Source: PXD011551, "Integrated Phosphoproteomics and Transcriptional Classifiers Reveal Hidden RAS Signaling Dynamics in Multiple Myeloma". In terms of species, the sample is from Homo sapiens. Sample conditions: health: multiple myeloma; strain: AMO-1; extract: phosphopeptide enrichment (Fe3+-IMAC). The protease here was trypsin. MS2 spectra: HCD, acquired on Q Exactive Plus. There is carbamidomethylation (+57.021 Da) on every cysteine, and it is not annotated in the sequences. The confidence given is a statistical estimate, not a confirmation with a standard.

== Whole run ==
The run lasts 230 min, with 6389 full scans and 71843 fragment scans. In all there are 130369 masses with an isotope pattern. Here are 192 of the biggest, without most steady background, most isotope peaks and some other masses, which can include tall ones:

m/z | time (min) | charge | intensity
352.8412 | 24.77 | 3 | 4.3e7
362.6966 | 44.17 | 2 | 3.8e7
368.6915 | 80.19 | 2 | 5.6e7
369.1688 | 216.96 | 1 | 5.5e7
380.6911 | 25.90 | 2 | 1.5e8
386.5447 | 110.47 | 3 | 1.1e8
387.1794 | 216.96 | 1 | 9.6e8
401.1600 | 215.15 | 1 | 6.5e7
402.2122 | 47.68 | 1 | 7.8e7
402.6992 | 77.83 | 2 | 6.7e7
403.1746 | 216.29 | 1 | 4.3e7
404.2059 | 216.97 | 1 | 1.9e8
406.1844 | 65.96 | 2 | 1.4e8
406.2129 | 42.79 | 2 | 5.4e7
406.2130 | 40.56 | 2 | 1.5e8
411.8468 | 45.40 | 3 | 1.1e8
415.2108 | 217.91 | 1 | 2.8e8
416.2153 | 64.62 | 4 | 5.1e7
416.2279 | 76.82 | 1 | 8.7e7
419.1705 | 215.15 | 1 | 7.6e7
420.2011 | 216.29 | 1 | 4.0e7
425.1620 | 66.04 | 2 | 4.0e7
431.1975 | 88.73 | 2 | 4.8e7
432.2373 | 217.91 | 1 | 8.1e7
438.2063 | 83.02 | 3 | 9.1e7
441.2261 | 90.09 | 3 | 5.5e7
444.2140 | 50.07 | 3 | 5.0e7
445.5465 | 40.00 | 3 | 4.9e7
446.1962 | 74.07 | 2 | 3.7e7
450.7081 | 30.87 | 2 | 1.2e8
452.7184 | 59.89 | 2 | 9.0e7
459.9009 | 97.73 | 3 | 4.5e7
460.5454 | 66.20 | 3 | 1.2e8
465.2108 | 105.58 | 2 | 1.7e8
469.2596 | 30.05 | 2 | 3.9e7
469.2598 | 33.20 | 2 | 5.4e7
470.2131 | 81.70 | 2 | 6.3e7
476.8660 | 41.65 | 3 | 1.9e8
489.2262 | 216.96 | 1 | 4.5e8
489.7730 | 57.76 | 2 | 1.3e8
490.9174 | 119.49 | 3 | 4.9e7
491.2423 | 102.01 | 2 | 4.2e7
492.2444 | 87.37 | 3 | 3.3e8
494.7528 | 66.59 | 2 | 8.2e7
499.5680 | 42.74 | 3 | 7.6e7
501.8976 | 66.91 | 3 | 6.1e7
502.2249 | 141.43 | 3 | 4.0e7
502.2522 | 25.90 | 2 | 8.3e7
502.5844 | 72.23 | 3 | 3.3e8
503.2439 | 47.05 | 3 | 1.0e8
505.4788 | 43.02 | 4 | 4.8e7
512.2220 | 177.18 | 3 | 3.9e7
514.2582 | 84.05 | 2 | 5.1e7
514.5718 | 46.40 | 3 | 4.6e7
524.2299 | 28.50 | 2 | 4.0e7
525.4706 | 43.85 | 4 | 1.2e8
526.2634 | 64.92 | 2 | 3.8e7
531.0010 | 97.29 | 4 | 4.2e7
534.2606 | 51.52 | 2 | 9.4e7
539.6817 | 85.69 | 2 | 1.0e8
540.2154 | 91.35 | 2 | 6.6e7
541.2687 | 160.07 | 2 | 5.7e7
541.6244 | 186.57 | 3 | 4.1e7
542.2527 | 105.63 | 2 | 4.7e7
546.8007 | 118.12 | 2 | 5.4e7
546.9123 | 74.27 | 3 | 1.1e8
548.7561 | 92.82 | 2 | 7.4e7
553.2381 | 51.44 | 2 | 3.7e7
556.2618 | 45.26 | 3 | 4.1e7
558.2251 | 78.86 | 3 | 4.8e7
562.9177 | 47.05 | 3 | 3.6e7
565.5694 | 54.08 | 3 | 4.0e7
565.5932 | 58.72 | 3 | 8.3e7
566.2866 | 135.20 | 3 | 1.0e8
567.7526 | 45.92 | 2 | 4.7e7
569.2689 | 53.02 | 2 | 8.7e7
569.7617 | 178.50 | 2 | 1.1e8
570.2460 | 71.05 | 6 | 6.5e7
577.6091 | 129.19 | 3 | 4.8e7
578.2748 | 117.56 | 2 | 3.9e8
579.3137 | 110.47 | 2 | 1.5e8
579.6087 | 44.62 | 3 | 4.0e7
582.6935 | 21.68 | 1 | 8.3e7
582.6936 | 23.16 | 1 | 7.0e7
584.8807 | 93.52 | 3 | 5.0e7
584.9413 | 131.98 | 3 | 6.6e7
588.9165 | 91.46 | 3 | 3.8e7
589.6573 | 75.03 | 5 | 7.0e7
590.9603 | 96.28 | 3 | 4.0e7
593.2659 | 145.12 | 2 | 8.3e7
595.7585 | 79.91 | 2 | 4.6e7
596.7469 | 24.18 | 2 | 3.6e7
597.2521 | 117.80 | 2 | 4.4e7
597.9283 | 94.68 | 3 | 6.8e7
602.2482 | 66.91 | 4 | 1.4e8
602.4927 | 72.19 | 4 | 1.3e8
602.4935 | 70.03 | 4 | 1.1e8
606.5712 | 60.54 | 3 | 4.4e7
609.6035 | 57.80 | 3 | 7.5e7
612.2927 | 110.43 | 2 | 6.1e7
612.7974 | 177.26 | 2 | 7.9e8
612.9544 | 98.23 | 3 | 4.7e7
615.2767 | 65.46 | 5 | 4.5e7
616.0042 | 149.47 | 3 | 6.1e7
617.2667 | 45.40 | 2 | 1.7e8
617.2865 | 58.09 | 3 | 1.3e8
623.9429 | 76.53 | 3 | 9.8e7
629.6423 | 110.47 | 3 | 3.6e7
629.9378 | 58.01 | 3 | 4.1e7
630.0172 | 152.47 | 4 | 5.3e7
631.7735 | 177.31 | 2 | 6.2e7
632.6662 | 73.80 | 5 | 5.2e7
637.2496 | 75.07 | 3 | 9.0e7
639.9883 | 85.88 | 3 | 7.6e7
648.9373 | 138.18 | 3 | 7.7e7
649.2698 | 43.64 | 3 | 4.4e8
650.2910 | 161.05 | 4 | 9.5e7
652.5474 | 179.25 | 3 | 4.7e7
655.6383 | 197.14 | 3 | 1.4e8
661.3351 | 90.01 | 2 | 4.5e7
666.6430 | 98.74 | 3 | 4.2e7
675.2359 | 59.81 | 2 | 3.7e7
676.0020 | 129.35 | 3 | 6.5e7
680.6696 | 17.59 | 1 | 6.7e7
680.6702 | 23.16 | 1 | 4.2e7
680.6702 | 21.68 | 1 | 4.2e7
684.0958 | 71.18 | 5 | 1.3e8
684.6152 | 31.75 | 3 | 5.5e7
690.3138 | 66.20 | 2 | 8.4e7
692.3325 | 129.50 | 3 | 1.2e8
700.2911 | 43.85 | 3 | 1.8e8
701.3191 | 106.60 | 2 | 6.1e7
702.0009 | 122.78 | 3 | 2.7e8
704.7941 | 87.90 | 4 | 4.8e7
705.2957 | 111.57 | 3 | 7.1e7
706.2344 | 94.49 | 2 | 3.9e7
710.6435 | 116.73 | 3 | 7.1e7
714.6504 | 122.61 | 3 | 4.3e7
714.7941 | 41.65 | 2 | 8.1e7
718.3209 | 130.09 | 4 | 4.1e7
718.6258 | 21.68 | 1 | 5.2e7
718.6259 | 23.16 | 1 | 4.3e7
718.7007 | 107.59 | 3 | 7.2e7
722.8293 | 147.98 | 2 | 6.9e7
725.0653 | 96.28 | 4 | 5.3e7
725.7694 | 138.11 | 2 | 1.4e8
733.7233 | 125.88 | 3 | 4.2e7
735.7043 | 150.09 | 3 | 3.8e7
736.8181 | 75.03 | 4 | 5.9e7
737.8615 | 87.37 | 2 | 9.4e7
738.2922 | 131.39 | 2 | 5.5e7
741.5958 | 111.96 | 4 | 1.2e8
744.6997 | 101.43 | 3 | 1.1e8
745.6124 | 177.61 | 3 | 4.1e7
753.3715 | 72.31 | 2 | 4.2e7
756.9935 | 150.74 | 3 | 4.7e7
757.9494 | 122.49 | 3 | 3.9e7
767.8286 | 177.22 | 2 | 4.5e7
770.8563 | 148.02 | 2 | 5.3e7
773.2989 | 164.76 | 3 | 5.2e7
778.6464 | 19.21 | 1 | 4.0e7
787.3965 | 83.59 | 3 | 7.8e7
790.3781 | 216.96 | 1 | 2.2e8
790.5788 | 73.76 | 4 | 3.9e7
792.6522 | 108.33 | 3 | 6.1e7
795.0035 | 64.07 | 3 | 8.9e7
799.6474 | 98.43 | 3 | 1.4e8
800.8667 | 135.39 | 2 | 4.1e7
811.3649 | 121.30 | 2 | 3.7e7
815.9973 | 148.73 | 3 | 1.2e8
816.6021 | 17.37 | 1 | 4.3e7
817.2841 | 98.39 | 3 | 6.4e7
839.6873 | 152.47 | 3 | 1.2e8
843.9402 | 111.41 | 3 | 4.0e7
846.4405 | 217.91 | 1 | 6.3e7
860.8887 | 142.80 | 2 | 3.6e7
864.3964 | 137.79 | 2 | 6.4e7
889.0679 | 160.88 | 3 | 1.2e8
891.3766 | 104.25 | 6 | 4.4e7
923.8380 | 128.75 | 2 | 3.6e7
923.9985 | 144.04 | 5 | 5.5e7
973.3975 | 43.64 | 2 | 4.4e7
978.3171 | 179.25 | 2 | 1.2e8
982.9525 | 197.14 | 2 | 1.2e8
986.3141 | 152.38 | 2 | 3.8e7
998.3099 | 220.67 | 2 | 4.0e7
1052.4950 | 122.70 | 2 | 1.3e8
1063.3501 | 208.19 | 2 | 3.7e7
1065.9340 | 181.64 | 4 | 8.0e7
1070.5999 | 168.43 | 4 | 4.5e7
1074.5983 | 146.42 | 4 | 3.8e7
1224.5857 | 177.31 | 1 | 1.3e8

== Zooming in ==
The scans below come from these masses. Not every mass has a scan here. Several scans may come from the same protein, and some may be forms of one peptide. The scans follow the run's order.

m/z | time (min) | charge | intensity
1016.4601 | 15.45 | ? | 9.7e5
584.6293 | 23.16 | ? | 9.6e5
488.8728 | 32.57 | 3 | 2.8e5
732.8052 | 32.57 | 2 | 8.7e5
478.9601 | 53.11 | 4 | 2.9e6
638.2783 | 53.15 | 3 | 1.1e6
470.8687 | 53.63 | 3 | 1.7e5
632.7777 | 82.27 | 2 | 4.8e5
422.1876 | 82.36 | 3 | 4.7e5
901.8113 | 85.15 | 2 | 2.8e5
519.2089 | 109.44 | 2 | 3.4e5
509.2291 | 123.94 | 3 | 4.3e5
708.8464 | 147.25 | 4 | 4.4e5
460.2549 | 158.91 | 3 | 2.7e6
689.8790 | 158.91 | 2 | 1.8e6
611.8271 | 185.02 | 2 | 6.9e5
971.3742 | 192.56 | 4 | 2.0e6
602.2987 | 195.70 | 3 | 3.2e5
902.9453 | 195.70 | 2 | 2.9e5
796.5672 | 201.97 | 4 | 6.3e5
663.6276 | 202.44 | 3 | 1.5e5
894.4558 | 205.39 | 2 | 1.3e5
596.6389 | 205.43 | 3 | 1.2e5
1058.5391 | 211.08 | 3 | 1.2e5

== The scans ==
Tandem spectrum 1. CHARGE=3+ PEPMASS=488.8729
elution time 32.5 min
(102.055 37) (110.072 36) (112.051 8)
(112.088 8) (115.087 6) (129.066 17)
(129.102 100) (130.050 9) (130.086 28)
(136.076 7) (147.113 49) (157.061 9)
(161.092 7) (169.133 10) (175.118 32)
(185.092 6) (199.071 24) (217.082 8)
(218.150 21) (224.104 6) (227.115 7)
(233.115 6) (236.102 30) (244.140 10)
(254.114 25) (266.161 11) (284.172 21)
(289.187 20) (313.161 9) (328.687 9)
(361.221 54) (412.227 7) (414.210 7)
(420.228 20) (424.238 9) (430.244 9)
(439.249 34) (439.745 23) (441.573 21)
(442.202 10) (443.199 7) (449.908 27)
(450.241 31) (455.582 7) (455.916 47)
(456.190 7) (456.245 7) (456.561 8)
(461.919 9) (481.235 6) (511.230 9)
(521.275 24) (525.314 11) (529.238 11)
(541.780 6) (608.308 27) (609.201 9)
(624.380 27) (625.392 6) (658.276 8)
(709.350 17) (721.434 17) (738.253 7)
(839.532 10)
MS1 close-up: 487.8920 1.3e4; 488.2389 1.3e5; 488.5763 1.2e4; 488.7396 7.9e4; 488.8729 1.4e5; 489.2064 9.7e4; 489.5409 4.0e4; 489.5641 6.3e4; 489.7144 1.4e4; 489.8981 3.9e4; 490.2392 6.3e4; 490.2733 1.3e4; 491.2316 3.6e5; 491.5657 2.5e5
First choice: SRS[Phospho]ESETSTMAAK
Confidence: probable, 90%
Identified fragments:
147.113: y1
218.150: y2
289.187: y3
420.228: y4
521.275: y5
608.308: y6
709.350: y7
244.140: b2
129.102: y1-18
130.086: y1-17
227.115: b2-17
313.161: b3-98
442.202: b4-98
529.238: b5-98
609.201: b5-18
658.276: b6-98
102.055: imm(E)
112.088: imm(R-17)

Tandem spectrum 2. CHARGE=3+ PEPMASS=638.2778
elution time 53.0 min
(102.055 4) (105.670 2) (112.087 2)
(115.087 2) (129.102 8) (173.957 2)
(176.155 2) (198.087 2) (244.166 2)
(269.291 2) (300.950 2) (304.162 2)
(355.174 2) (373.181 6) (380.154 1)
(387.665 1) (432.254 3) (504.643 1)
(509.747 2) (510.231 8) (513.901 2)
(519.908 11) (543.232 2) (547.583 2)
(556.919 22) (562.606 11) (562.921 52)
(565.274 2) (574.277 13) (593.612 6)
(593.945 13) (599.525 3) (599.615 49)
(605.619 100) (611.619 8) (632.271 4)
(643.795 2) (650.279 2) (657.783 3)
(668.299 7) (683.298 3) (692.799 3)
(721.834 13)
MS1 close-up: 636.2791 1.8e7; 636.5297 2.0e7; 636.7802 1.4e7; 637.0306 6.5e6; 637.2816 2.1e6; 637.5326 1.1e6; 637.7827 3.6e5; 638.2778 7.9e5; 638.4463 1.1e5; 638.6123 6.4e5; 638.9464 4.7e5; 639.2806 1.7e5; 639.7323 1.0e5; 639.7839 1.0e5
First choice: ESRPS[Phospho]EEREWDREK
Confidence: probable, 90%
Identified fragments:
432.254: y3
509.747: y7^2
574.277: y8^2
373.181: b3
129.102: y1-18
565.274: y8-18^2
721.834: y11-98^2
355.174: b3-18
668.299: b6-98
102.055: a1
605.619: parent-98^3
632.271: parent-18^3
112.087: imm(R-17)

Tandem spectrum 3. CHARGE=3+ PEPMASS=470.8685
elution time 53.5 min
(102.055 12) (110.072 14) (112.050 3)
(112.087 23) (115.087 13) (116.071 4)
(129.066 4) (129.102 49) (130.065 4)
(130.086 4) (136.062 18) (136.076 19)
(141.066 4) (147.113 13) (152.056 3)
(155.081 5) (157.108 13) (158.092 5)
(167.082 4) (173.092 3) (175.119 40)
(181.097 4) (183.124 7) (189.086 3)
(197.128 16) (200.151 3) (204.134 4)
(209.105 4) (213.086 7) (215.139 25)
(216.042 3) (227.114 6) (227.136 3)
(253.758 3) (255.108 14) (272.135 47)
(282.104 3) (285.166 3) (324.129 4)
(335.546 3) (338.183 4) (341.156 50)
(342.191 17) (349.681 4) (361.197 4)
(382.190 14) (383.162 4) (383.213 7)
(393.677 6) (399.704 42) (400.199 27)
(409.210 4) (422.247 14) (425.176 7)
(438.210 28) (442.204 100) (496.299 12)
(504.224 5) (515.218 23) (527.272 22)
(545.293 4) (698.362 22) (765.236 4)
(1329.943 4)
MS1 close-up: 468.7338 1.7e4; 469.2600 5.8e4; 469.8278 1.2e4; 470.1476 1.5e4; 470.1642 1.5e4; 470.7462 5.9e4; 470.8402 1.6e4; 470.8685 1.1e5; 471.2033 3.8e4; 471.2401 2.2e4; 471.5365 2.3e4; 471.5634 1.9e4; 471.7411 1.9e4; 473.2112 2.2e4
First choice: RGADDDRPS[Phospho]WR
Confidence: secure, 99%
Identified fragments:
175.119: y1
361.197: y2
285.166: b3
515.218: b5
393.677: b7^2
442.204: b8^2
157.108: y1-18
158.092: y1-17
527.272: y4-98
342.191: y5-98^2
399.704: y6-98^2
383.162: b4-17
438.210: parent-98^3
112.087: imm(R-17)

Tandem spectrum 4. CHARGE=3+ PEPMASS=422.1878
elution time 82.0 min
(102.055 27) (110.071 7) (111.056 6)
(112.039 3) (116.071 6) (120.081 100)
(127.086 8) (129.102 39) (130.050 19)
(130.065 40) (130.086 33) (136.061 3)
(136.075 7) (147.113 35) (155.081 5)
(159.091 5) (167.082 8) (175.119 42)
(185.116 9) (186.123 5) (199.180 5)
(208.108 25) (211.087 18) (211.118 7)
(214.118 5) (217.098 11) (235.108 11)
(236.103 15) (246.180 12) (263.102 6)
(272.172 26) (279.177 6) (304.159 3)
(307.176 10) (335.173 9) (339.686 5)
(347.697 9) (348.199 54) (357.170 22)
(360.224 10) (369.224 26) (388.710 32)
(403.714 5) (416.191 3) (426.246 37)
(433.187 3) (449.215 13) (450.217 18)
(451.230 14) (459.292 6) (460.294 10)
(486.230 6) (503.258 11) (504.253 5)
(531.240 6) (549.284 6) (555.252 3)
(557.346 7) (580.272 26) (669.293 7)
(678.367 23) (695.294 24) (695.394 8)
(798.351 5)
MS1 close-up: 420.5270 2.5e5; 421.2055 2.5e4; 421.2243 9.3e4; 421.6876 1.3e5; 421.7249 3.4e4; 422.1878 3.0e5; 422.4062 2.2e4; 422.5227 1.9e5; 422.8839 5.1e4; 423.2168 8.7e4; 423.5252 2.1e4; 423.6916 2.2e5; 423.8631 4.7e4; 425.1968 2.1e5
First choice: AREES[Phospho]WGPPR
Confidence: secure, 99%
Identified fragments:
175.119: y1
272.172: y2
369.224: y3
185.116: y3^2
426.246: y4
486.230: b4
211.118: b2-17
235.108: b4-17^2
555.252: b5-98
798.351: b7-98
102.055: imm(E)
159.091: imm(W)

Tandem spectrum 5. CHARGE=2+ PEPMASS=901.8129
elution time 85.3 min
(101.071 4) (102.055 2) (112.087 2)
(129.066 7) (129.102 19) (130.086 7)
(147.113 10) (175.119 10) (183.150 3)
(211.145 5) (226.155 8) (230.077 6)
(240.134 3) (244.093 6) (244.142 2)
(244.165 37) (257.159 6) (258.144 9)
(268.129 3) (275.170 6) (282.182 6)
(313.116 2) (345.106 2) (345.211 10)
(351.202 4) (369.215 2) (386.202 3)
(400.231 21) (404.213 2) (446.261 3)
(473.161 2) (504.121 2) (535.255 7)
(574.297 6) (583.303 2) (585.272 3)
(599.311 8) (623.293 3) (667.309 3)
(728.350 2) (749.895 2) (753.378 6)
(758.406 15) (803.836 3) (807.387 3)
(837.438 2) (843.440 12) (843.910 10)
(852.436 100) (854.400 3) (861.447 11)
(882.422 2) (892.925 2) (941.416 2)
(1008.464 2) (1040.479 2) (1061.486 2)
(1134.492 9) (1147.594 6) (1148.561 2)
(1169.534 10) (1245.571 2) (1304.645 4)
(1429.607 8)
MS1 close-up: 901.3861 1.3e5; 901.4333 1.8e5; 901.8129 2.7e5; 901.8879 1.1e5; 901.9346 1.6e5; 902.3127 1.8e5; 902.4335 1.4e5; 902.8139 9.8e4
First choice: GADNDGS[Phospho]GS[Phospho]ESGYTTPK
Confidence: secure, 99%
Identified fragments:
147.113: y1
244.165: y2
345.211: y3
446.261: y4
753.378: y7
882.422: y8
129.066: b2
244.093: b3
473.161: b5
129.102: y1-18
130.086: y1-17
226.155: y2-18
1008.464: y10-98
101.071: a2
345.106: int. DND
102.055: imm(E)

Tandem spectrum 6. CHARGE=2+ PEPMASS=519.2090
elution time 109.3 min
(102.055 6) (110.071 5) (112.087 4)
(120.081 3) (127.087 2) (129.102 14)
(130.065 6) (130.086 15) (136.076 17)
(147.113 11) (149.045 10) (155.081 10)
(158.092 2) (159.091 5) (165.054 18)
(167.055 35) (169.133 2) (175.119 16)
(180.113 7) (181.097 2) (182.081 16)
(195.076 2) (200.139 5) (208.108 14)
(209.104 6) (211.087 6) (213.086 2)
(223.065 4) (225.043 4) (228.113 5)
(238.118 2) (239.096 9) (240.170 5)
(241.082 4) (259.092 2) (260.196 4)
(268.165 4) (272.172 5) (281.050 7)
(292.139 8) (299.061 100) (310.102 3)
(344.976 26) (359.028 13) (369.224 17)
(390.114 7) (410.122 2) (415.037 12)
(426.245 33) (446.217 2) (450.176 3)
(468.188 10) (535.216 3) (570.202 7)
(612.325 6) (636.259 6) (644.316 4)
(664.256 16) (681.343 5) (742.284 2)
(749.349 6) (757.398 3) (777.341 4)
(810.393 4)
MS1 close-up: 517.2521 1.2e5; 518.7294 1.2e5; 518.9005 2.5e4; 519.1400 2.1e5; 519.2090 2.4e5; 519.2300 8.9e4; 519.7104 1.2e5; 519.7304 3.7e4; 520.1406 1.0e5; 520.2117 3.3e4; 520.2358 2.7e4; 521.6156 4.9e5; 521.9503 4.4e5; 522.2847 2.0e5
Compared with scan 4, this peptide measures about 227.14 Da lighter. Recurring here: that scan's y1, y2, y3 and y4. Shifted by that mass: that scan's b4 to 259.092 (b2 here).
First choice: EES[Phospho]WGPPR
Confidence: secure, 99%
Identified fragments:
175.119: y1
272.172: y2
369.224: y3
426.245: y4
612.325: y5
259.092: b2
158.092: y1-17
681.343: y6-98
810.393: y7-98
241.082: b2-18
102.055: a1
112.087: imm(R-17)
159.091: imm(W)

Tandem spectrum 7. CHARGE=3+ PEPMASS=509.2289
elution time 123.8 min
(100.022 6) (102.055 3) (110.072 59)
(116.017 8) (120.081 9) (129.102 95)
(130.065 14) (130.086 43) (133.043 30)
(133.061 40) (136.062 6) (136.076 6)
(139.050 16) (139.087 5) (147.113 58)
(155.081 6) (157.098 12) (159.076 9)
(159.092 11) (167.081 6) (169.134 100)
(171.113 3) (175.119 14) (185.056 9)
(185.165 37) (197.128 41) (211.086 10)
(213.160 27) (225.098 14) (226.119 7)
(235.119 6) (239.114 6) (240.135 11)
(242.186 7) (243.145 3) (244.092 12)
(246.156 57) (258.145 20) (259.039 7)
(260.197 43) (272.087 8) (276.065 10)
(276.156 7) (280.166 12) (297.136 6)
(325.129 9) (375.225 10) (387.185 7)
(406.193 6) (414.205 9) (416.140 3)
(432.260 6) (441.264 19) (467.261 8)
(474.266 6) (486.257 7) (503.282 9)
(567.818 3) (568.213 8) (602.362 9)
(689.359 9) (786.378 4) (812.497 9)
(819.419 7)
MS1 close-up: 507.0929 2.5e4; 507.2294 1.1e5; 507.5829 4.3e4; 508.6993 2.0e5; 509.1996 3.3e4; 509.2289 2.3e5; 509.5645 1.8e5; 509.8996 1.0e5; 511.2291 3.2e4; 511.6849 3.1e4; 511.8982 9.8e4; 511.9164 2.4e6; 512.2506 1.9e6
First choice: DCSPSS[Phospho]PLKLDAR
Confidence: favoured, 75%
Runners-up: DCS[Phospho]PSSPLKLDAR [outside chance, 15%]
Positional isomers that this scan does not fully resolve.
Identified fragments (first sequence):
175.119: y1
246.156: y2
474.266: y4
602.362: y5
812.497: y7
276.065: b2
441.264: y8-98^2
133.043: imm(C(cam))

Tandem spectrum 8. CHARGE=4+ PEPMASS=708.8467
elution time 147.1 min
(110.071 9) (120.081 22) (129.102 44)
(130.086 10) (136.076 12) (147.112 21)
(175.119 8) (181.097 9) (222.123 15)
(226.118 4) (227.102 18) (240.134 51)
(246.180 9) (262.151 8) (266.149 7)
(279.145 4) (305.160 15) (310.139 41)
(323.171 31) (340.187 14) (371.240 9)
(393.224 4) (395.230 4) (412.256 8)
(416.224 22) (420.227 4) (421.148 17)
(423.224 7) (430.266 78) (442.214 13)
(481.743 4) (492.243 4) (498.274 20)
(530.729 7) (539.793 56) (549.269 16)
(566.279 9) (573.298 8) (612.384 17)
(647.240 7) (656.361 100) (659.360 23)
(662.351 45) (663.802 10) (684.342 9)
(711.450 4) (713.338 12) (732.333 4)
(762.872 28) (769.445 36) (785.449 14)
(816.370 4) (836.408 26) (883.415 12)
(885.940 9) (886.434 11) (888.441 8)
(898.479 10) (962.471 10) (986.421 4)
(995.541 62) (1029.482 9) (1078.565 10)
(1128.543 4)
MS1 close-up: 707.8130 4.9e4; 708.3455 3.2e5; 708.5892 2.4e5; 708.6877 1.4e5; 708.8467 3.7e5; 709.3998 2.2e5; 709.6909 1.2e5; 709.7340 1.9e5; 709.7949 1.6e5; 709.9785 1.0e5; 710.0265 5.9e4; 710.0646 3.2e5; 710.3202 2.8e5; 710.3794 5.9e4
First choice: no peptide assigned

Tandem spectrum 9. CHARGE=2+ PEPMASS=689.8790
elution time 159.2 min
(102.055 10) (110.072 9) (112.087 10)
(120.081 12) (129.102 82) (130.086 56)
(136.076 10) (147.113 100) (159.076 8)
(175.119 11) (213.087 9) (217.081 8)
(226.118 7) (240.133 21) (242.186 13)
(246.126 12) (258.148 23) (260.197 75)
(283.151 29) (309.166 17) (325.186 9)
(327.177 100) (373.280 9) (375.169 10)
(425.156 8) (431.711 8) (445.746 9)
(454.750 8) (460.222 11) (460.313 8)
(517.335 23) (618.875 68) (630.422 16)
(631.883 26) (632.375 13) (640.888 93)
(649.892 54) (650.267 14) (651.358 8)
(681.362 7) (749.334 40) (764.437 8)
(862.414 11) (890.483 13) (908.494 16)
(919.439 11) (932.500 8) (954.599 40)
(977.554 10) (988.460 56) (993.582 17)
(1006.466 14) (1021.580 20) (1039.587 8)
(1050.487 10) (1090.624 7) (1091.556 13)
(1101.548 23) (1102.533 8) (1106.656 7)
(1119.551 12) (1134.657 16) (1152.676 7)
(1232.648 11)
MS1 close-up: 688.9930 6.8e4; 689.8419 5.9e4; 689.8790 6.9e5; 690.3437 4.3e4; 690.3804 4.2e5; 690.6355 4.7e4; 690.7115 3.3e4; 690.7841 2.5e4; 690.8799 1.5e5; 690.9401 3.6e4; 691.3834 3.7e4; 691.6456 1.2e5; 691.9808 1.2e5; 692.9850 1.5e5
First choice: RTS[Phospho]PQVLGSILK
Confidence: probable, 90%
Runners-up: RT[Phospho]SPQVLGSILK [outside chance, 10%]
Positional isomers that this scan does not fully resolve.
Identified fragments (first sequence):
147.113: y1
260.197: y2
373.280: y3
460.313: y4
517.335: y5
630.422: y6
954.599: y9
425.156: b3
650.267: b5
749.334: b6
375.169: b6^2
862.414: b7
431.711: b7^2
919.439: b8
460.222: b8^2
1006.466: b9
1119.551: b10
1232.648: b11
129.102: y1-18
130.086: y1-17
242.186: y2-18
327.177: b3-98
651.358: b6-98
764.437: b7-98
908.494: b9-98
988.460: b9-18
454.750: b9-98^2
1021.580: b10-98
1101.548: b10-18
1102.533: b10-17
1134.657: b11-98
1091.556: a10
640.888: parent-98^2
681.362: parent-17^2
226.118: int. PQ
325.186: int. PQV
112.087: imm(R-17)

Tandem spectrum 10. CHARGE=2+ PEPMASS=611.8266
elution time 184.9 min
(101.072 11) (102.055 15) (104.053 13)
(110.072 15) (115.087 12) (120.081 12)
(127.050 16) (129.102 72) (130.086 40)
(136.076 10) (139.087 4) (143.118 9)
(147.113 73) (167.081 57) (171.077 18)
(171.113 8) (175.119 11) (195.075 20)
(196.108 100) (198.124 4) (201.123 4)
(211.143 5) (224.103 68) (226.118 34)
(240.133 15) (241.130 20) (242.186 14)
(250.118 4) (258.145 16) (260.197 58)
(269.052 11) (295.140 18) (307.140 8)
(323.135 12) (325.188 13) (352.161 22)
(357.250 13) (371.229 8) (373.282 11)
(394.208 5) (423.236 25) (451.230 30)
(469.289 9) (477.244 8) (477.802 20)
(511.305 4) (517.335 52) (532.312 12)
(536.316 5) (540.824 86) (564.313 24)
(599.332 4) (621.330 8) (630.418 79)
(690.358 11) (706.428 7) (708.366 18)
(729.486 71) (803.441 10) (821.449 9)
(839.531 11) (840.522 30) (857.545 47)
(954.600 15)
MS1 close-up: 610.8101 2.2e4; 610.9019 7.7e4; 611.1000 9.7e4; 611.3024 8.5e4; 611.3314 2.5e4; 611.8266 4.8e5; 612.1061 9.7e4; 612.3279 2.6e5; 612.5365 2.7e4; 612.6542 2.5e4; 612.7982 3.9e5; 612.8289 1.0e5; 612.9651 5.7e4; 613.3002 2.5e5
Against scan 9, this peptide measures about 156.10 Da lighter. Shared peaks include that scan's y1, y2, y3, y5, y6 and y9. Shifted by that mass: scan 9's b3 to 269.052 (b2 here).
First choice: TS[Phospho]PQVLGSILK
Confidence: probable, 95%
Runners-up: T[Phospho]SPQVLGSILK [outside chance, 5%]
Positional isomers that this scan does not fully resolve.
Identified fragments (first sequence):
147.113: y1
260.197: y2
373.282: y3
517.335: y5
630.418: y6
729.486: y7
857.545: y8
954.600: y9
477.802: y9^2
269.052: b2
129.102: y1-18
130.086: y1-17
242.186: y2-18
839.531: y8-18
840.522: y8-17
469.289: y9-17^2
171.077: b2-98
240.133: int. LGS-18
258.145: int. LGS
325.188: int. PQV
371.229: int. LGSI
101.072: imm(Q)

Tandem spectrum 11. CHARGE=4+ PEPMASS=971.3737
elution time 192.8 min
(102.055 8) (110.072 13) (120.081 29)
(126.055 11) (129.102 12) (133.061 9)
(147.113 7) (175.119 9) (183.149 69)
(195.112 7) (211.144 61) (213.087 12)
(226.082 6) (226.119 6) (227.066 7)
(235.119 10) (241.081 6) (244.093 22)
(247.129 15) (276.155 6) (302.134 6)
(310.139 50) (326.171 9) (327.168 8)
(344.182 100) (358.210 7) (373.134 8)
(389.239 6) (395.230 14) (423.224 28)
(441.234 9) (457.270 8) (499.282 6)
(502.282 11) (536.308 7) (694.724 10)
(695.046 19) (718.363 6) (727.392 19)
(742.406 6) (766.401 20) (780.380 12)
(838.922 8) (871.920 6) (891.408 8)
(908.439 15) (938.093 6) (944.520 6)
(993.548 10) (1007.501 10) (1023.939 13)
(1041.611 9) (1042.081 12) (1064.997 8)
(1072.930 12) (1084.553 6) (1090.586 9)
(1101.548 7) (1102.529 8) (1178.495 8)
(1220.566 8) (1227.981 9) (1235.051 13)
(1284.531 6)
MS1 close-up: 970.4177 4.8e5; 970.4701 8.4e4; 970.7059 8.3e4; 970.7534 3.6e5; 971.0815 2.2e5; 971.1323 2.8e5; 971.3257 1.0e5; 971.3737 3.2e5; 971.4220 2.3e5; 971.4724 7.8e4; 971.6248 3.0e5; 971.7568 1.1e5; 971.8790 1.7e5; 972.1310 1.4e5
First choice: SDVQEES[Phospho]EGS[Phospho]DTDDNKDSAAFEDNEVQDEFLEK via the M+1 peak
Confidence: outside chance, 25%
Runners-up: SDVQEES[Phospho]EGSDTDDNKDS[Phospho]AAFEDNEVQDEFLEK via the M+1 peak [outside chance, 20%]; SDVQEESEGS[Phospho]DTDDNKDS[Phospho]AAFEDNEVQDEFLEK via the M+1 peak [outside chance, 15%]; SDVQEES[Phospho]EGSDT[Phospho]DDNKDSAAFEDNEVQDEFLEK via the M+1 peak [outside chance, 10%]
Positional isomers that this scan does not fully resolve.
Identified fragments (first sequence):
147.113: y1
276.155: y2
389.239: y3
536.308: y4
780.380: y6
908.439: y7
1007.501: y8
302.134: b3
129.102: y1-18
891.408: y7-17
102.055: imm(E)
120.081: imm(F)

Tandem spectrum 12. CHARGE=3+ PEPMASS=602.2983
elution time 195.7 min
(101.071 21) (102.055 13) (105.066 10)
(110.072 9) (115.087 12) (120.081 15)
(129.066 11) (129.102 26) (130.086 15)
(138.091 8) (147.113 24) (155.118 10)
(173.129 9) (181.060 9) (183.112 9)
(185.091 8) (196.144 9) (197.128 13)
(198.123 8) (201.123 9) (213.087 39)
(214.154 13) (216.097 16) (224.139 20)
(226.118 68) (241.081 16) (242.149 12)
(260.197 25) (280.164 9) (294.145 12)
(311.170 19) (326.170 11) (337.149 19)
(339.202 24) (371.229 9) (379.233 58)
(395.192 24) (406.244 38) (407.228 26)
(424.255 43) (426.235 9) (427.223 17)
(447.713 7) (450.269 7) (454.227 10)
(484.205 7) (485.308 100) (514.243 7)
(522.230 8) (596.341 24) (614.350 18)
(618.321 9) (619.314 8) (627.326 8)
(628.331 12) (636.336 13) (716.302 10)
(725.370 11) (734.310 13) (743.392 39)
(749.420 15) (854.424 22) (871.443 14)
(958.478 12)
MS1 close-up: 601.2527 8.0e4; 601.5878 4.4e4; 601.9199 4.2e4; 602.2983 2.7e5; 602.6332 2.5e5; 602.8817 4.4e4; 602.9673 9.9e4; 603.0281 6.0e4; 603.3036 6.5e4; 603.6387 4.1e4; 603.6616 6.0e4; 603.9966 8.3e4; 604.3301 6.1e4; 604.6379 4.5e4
First choice: QIS[Phospho]LPDLSQEEPQLK
Confidence: secure, 99%
Identified fragments:
147.113: y1
260.197: y2
485.308: y4
614.350: y5
743.392: y6
871.443: y7
958.478: y8
242.149: b2
522.230: b4
734.310: b6
129.102: y1-18
130.086: y1-17
371.229: y3-17
596.341: y5-18
854.424: y7-17
427.223: y7-18^2
224.139: b2-18
311.170: b3-98
424.255: b4-98
636.336: b6-98
716.302: b6-18
749.420: b7-98
101.071: a1
214.154: a2
173.129: int. LS-28
183.112: int. LS-18
185.091: int. PD-28
198.123: int. PQ-28
201.123: int. LS
213.087: int. PD
216.097: int. SQ
226.118: int. PQ
326.170: int. LPD
339.202: int. PQL
484.205: int. QEEP
102.055: imm(E)

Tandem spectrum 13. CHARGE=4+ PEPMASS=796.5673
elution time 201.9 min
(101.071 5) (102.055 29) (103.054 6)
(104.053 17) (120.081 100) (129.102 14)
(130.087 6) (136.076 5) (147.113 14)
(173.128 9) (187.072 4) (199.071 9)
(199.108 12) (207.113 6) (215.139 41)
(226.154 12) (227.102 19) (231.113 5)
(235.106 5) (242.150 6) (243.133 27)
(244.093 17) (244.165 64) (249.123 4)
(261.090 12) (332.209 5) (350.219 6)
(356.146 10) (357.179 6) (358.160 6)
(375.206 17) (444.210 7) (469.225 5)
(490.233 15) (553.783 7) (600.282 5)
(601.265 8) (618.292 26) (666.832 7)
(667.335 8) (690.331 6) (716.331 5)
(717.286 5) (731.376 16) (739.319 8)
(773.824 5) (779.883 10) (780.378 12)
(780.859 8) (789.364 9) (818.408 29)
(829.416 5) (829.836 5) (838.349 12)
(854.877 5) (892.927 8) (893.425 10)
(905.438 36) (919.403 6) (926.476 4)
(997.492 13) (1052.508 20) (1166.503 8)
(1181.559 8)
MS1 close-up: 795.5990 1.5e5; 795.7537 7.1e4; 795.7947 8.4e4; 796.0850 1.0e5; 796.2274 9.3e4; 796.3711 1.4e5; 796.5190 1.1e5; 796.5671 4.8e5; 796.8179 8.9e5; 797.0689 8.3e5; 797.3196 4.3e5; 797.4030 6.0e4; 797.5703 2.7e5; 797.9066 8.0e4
First choice: LEDSEVRS[Phospho]VAS[Phospho]NQS[Phospho]EMEFSSLQDMPK
Confidence: favoured, 65%
Runners-up: LEDS[Phospho]EVRSVAS[Phospho]NQS[Phospho]EMEFSSLQDMPK [outside chance, 30%]
Positional isomers that this scan does not fully resolve.
Identified fragments (first sequence):
147.113: y1
244.165: y2
375.206: y3
490.233: y4
618.292: y5
731.376: y6
818.408: y7
905.438: y8
1052.508: y9
1181.559: y10
243.133: b2
358.160: b3
1166.503: b10
129.102: y1-18
130.087: y1-17
226.154: y2-18
600.282: y5-18
601.265: y5-17
997.492: b9-98
739.319: b13-98^2
215.139: a2
207.113: int. FS-28
235.106: int. FS
242.150: int. LQ
244.093: int. QD
261.090: int. EM
357.179: int. LQD
444.210: int. SLQD
101.071: imm(Q)
102.055: imm(E)
104.053: imm(M)
120.081: imm(F)

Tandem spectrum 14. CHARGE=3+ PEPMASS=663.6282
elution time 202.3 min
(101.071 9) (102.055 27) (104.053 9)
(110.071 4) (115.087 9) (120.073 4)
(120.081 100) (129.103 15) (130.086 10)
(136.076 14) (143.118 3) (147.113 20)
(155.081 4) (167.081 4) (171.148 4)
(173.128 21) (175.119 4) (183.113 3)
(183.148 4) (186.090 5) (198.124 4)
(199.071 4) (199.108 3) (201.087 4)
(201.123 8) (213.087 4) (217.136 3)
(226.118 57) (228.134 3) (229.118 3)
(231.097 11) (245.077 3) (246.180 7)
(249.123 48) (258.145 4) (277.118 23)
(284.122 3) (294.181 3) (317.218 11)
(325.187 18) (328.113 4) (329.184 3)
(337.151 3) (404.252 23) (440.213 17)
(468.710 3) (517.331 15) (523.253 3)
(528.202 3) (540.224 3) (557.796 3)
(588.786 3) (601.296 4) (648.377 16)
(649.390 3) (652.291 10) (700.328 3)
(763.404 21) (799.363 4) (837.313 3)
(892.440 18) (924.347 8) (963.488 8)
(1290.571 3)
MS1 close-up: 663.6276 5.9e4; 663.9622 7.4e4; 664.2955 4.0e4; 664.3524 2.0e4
First choice: FEPQVDT[Phospho]EAEDMISAVK
Confidence: probable, 90%
Identified fragments:
147.113: y1
246.180: y2
317.218: y3
404.252: y4
517.331: y5
648.377: y6
763.404: y7
892.440: y8
963.488: y9
277.118: b2
601.296: b5
129.103: y1-18
130.086: y1-17
1290.571: y12-98
799.363: b7-98
249.123: a2
173.128: int. IS-28
183.113: int. IS-18
198.124: int. PQ-28
201.087: int. EA
201.123: int. IS
226.118: int. PQ
228.134: int. QV
245.077: int. ED
258.145: int. SAV
325.187: int. PQV
440.213: int. PQVD
101.071: imm(Q)
102.055: imm(E)
104.053: imm(M)
120.081: imm(F)

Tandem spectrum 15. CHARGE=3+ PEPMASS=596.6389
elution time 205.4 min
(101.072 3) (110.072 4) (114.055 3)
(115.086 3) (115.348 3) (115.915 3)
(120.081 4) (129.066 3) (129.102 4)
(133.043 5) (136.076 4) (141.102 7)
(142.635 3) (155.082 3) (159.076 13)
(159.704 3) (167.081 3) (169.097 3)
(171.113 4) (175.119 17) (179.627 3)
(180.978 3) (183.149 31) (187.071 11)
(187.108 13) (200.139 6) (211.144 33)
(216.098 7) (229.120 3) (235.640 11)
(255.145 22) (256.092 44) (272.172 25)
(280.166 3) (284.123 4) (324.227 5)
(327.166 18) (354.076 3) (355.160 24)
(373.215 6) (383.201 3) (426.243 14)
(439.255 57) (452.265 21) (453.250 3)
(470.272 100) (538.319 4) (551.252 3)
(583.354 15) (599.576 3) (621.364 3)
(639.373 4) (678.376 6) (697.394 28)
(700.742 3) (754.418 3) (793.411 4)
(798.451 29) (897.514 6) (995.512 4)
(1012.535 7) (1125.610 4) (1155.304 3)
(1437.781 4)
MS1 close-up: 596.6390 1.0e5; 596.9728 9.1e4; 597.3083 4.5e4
First choice: DAS[Phospho]VPLIDVTNLPTPR
Confidence: secure, 99%
Identified fragments:
175.119: y1
272.172: y2
373.215: y3
470.272: y4
235.640: y4^2
583.354: y5
697.394: y6
798.451: y7
897.514: y8
1012.535: y9
1125.610: y10
187.071: b2
354.076: b3
255.145: y2-17
452.265: y4-18
453.250: y4-17
995.512: y9-17
256.092: b3-98
355.160: b4-98
678.376: b7-98
793.411: b8-98
159.076: a2
183.149: int. PL-28
211.144: int. PL
216.098: int. TN
229.120: int. ID
324.227: int. PLI
439.255: int. PLID
538.319: int. PLIDV
639.373: int. PLIDVT

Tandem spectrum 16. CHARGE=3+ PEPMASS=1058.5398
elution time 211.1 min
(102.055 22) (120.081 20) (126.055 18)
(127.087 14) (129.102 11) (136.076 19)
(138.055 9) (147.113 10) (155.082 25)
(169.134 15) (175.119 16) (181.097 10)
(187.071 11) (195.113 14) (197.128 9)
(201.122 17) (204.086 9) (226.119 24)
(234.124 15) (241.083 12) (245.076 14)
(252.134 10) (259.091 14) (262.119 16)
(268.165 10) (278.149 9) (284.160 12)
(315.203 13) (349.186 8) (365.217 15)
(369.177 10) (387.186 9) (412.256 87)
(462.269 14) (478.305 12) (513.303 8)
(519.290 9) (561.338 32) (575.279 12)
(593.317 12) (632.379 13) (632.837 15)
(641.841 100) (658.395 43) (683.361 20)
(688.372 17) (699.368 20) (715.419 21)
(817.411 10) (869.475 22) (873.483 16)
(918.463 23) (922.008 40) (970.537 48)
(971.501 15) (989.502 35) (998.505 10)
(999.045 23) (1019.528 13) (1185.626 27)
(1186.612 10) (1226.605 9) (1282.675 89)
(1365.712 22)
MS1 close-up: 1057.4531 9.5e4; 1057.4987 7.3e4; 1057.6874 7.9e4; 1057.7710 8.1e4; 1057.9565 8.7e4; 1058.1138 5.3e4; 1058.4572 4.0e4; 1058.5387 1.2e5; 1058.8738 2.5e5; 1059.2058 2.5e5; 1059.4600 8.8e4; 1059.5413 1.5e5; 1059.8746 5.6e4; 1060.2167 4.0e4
First choice: NFSGTASTSLLGPPPGLLT[Phospho]PPVATELSQNAR
Confidence: probable, 90%
Identified fragments:
175.119: y1
688.372: y6
817.411: y7
918.463: y8
989.502: y9
1185.626: y11
593.317: y11^2
1282.675: y12
641.841: y12^2
1019.528: y19^2
262.119: b2
971.501: y9-18
632.837: y12-18^2
1365.712: y13-98
683.361: y13-98^2
873.483: y17-98^2
922.008: y18-98^2
970.537: y19-98^2
999.045: y20-98^2
234.124: a2
127.087: int. GP-28
155.082: int. GP
169.134: int. PV-28
195.113: int. PP
197.128: int. PV
201.122: int. SL
252.134: int. GPP
268.165: int. LGP
349.186: int. GPPP
365.217: int. LGPP
462.269: int. PPPGL
478.305: int. PPGLL
102.055: imm(E)
120.081: imm(F)

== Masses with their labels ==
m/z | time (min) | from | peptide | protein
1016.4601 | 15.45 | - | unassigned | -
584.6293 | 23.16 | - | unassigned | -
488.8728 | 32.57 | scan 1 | SRS[Phospho]ESETSTMAAK | ARK2N
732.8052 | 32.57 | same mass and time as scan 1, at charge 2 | SRS[Phospho]ESETSTMAAK | ARK2N
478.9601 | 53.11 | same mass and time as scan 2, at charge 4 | ESRPS[Phospho]EEREWDREK | EIF3A
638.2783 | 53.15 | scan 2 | ESRPS[Phospho]EEREWDREK | EIF3A
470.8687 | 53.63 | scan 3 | RGADDDRPS[Phospho]WR | EIF3A
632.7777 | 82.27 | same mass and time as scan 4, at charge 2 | AREES[Phospho]WGPPR | EIF3A
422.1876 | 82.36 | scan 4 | AREES[Phospho]WGPPR | EIF3A
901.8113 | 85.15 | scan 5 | GADNDGS[Phospho]GS[Phospho]ESGYTTPK | NUFIP2
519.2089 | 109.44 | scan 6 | EES[Phospho]WGPPR | EIF3A
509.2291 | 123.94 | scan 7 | DCSPSS[Phospho]PLKLDAR (site uncertain) | DMXL1
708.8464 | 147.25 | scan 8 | unassigned | -
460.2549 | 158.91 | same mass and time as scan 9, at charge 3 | RTS[Phospho]PQVLGSILK (site uncertain) | NUFIP2
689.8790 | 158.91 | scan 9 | RTS[Phospho]PQVLGSILK (site uncertain) | NUFIP2
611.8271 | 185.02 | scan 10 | TS[Phospho]PQVLGSILK (site uncertain) | NUFIP2
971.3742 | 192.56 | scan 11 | SDVQEES[Phospho]EGS[Phospho]DTDDNKDSAAFEDNEVQDEFLEK via the M+1 peak (only a guess) | BAZ1B, if the peptide is right
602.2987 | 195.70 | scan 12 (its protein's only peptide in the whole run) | QIS[Phospho]LPDLSQEEPQLK | MTFR1 (rests on one peptide)
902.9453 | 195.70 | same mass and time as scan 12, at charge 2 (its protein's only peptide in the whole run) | QIS[Phospho]LPDLSQEEPQLK | MTFR1 (rests on one peptide)
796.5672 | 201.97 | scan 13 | LEDSEVRS[Phospho]VAS[Phospho]NQS[Phospho]EMEFSSLQDMPK (site uncertain) | CCAR2
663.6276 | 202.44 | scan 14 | FEPQVDT[Phospho]EAEDMISAVK | BAZ1B
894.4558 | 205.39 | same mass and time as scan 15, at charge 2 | DAS[Phospho]VPLIDVTNLPTPR | EXOC4
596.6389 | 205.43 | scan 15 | DAS[Phospho]VPLIDVTNLPTPR | EXOC4
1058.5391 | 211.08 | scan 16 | NFSGTASTSLLGPPPGLLT[Phospho]PPVATELSQNAR | CCAR2

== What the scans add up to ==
- Scans 2, 3, 4 and 6: 4 peptides of Eukaryotic translation initiation factor 3 subunit A (EIF3A, Q14152). These scans cover residues 980-990 and 1184-1207 of its 1382 residues.
- Scans 5, 9 and 10: 3 peptides of FMR1-interacting protein NUFIP2 (NUFIP2, Q7Z417). These scans cover residues 206-222 and 570-581 of its 695 residues.
- Scans 13 and 16: 2 peptides of Cell cycle and apoptosis regulator protein 2 (CCAR2, Q8N163). These scans cover residues 17-47 and 668-693 of its 923 residues.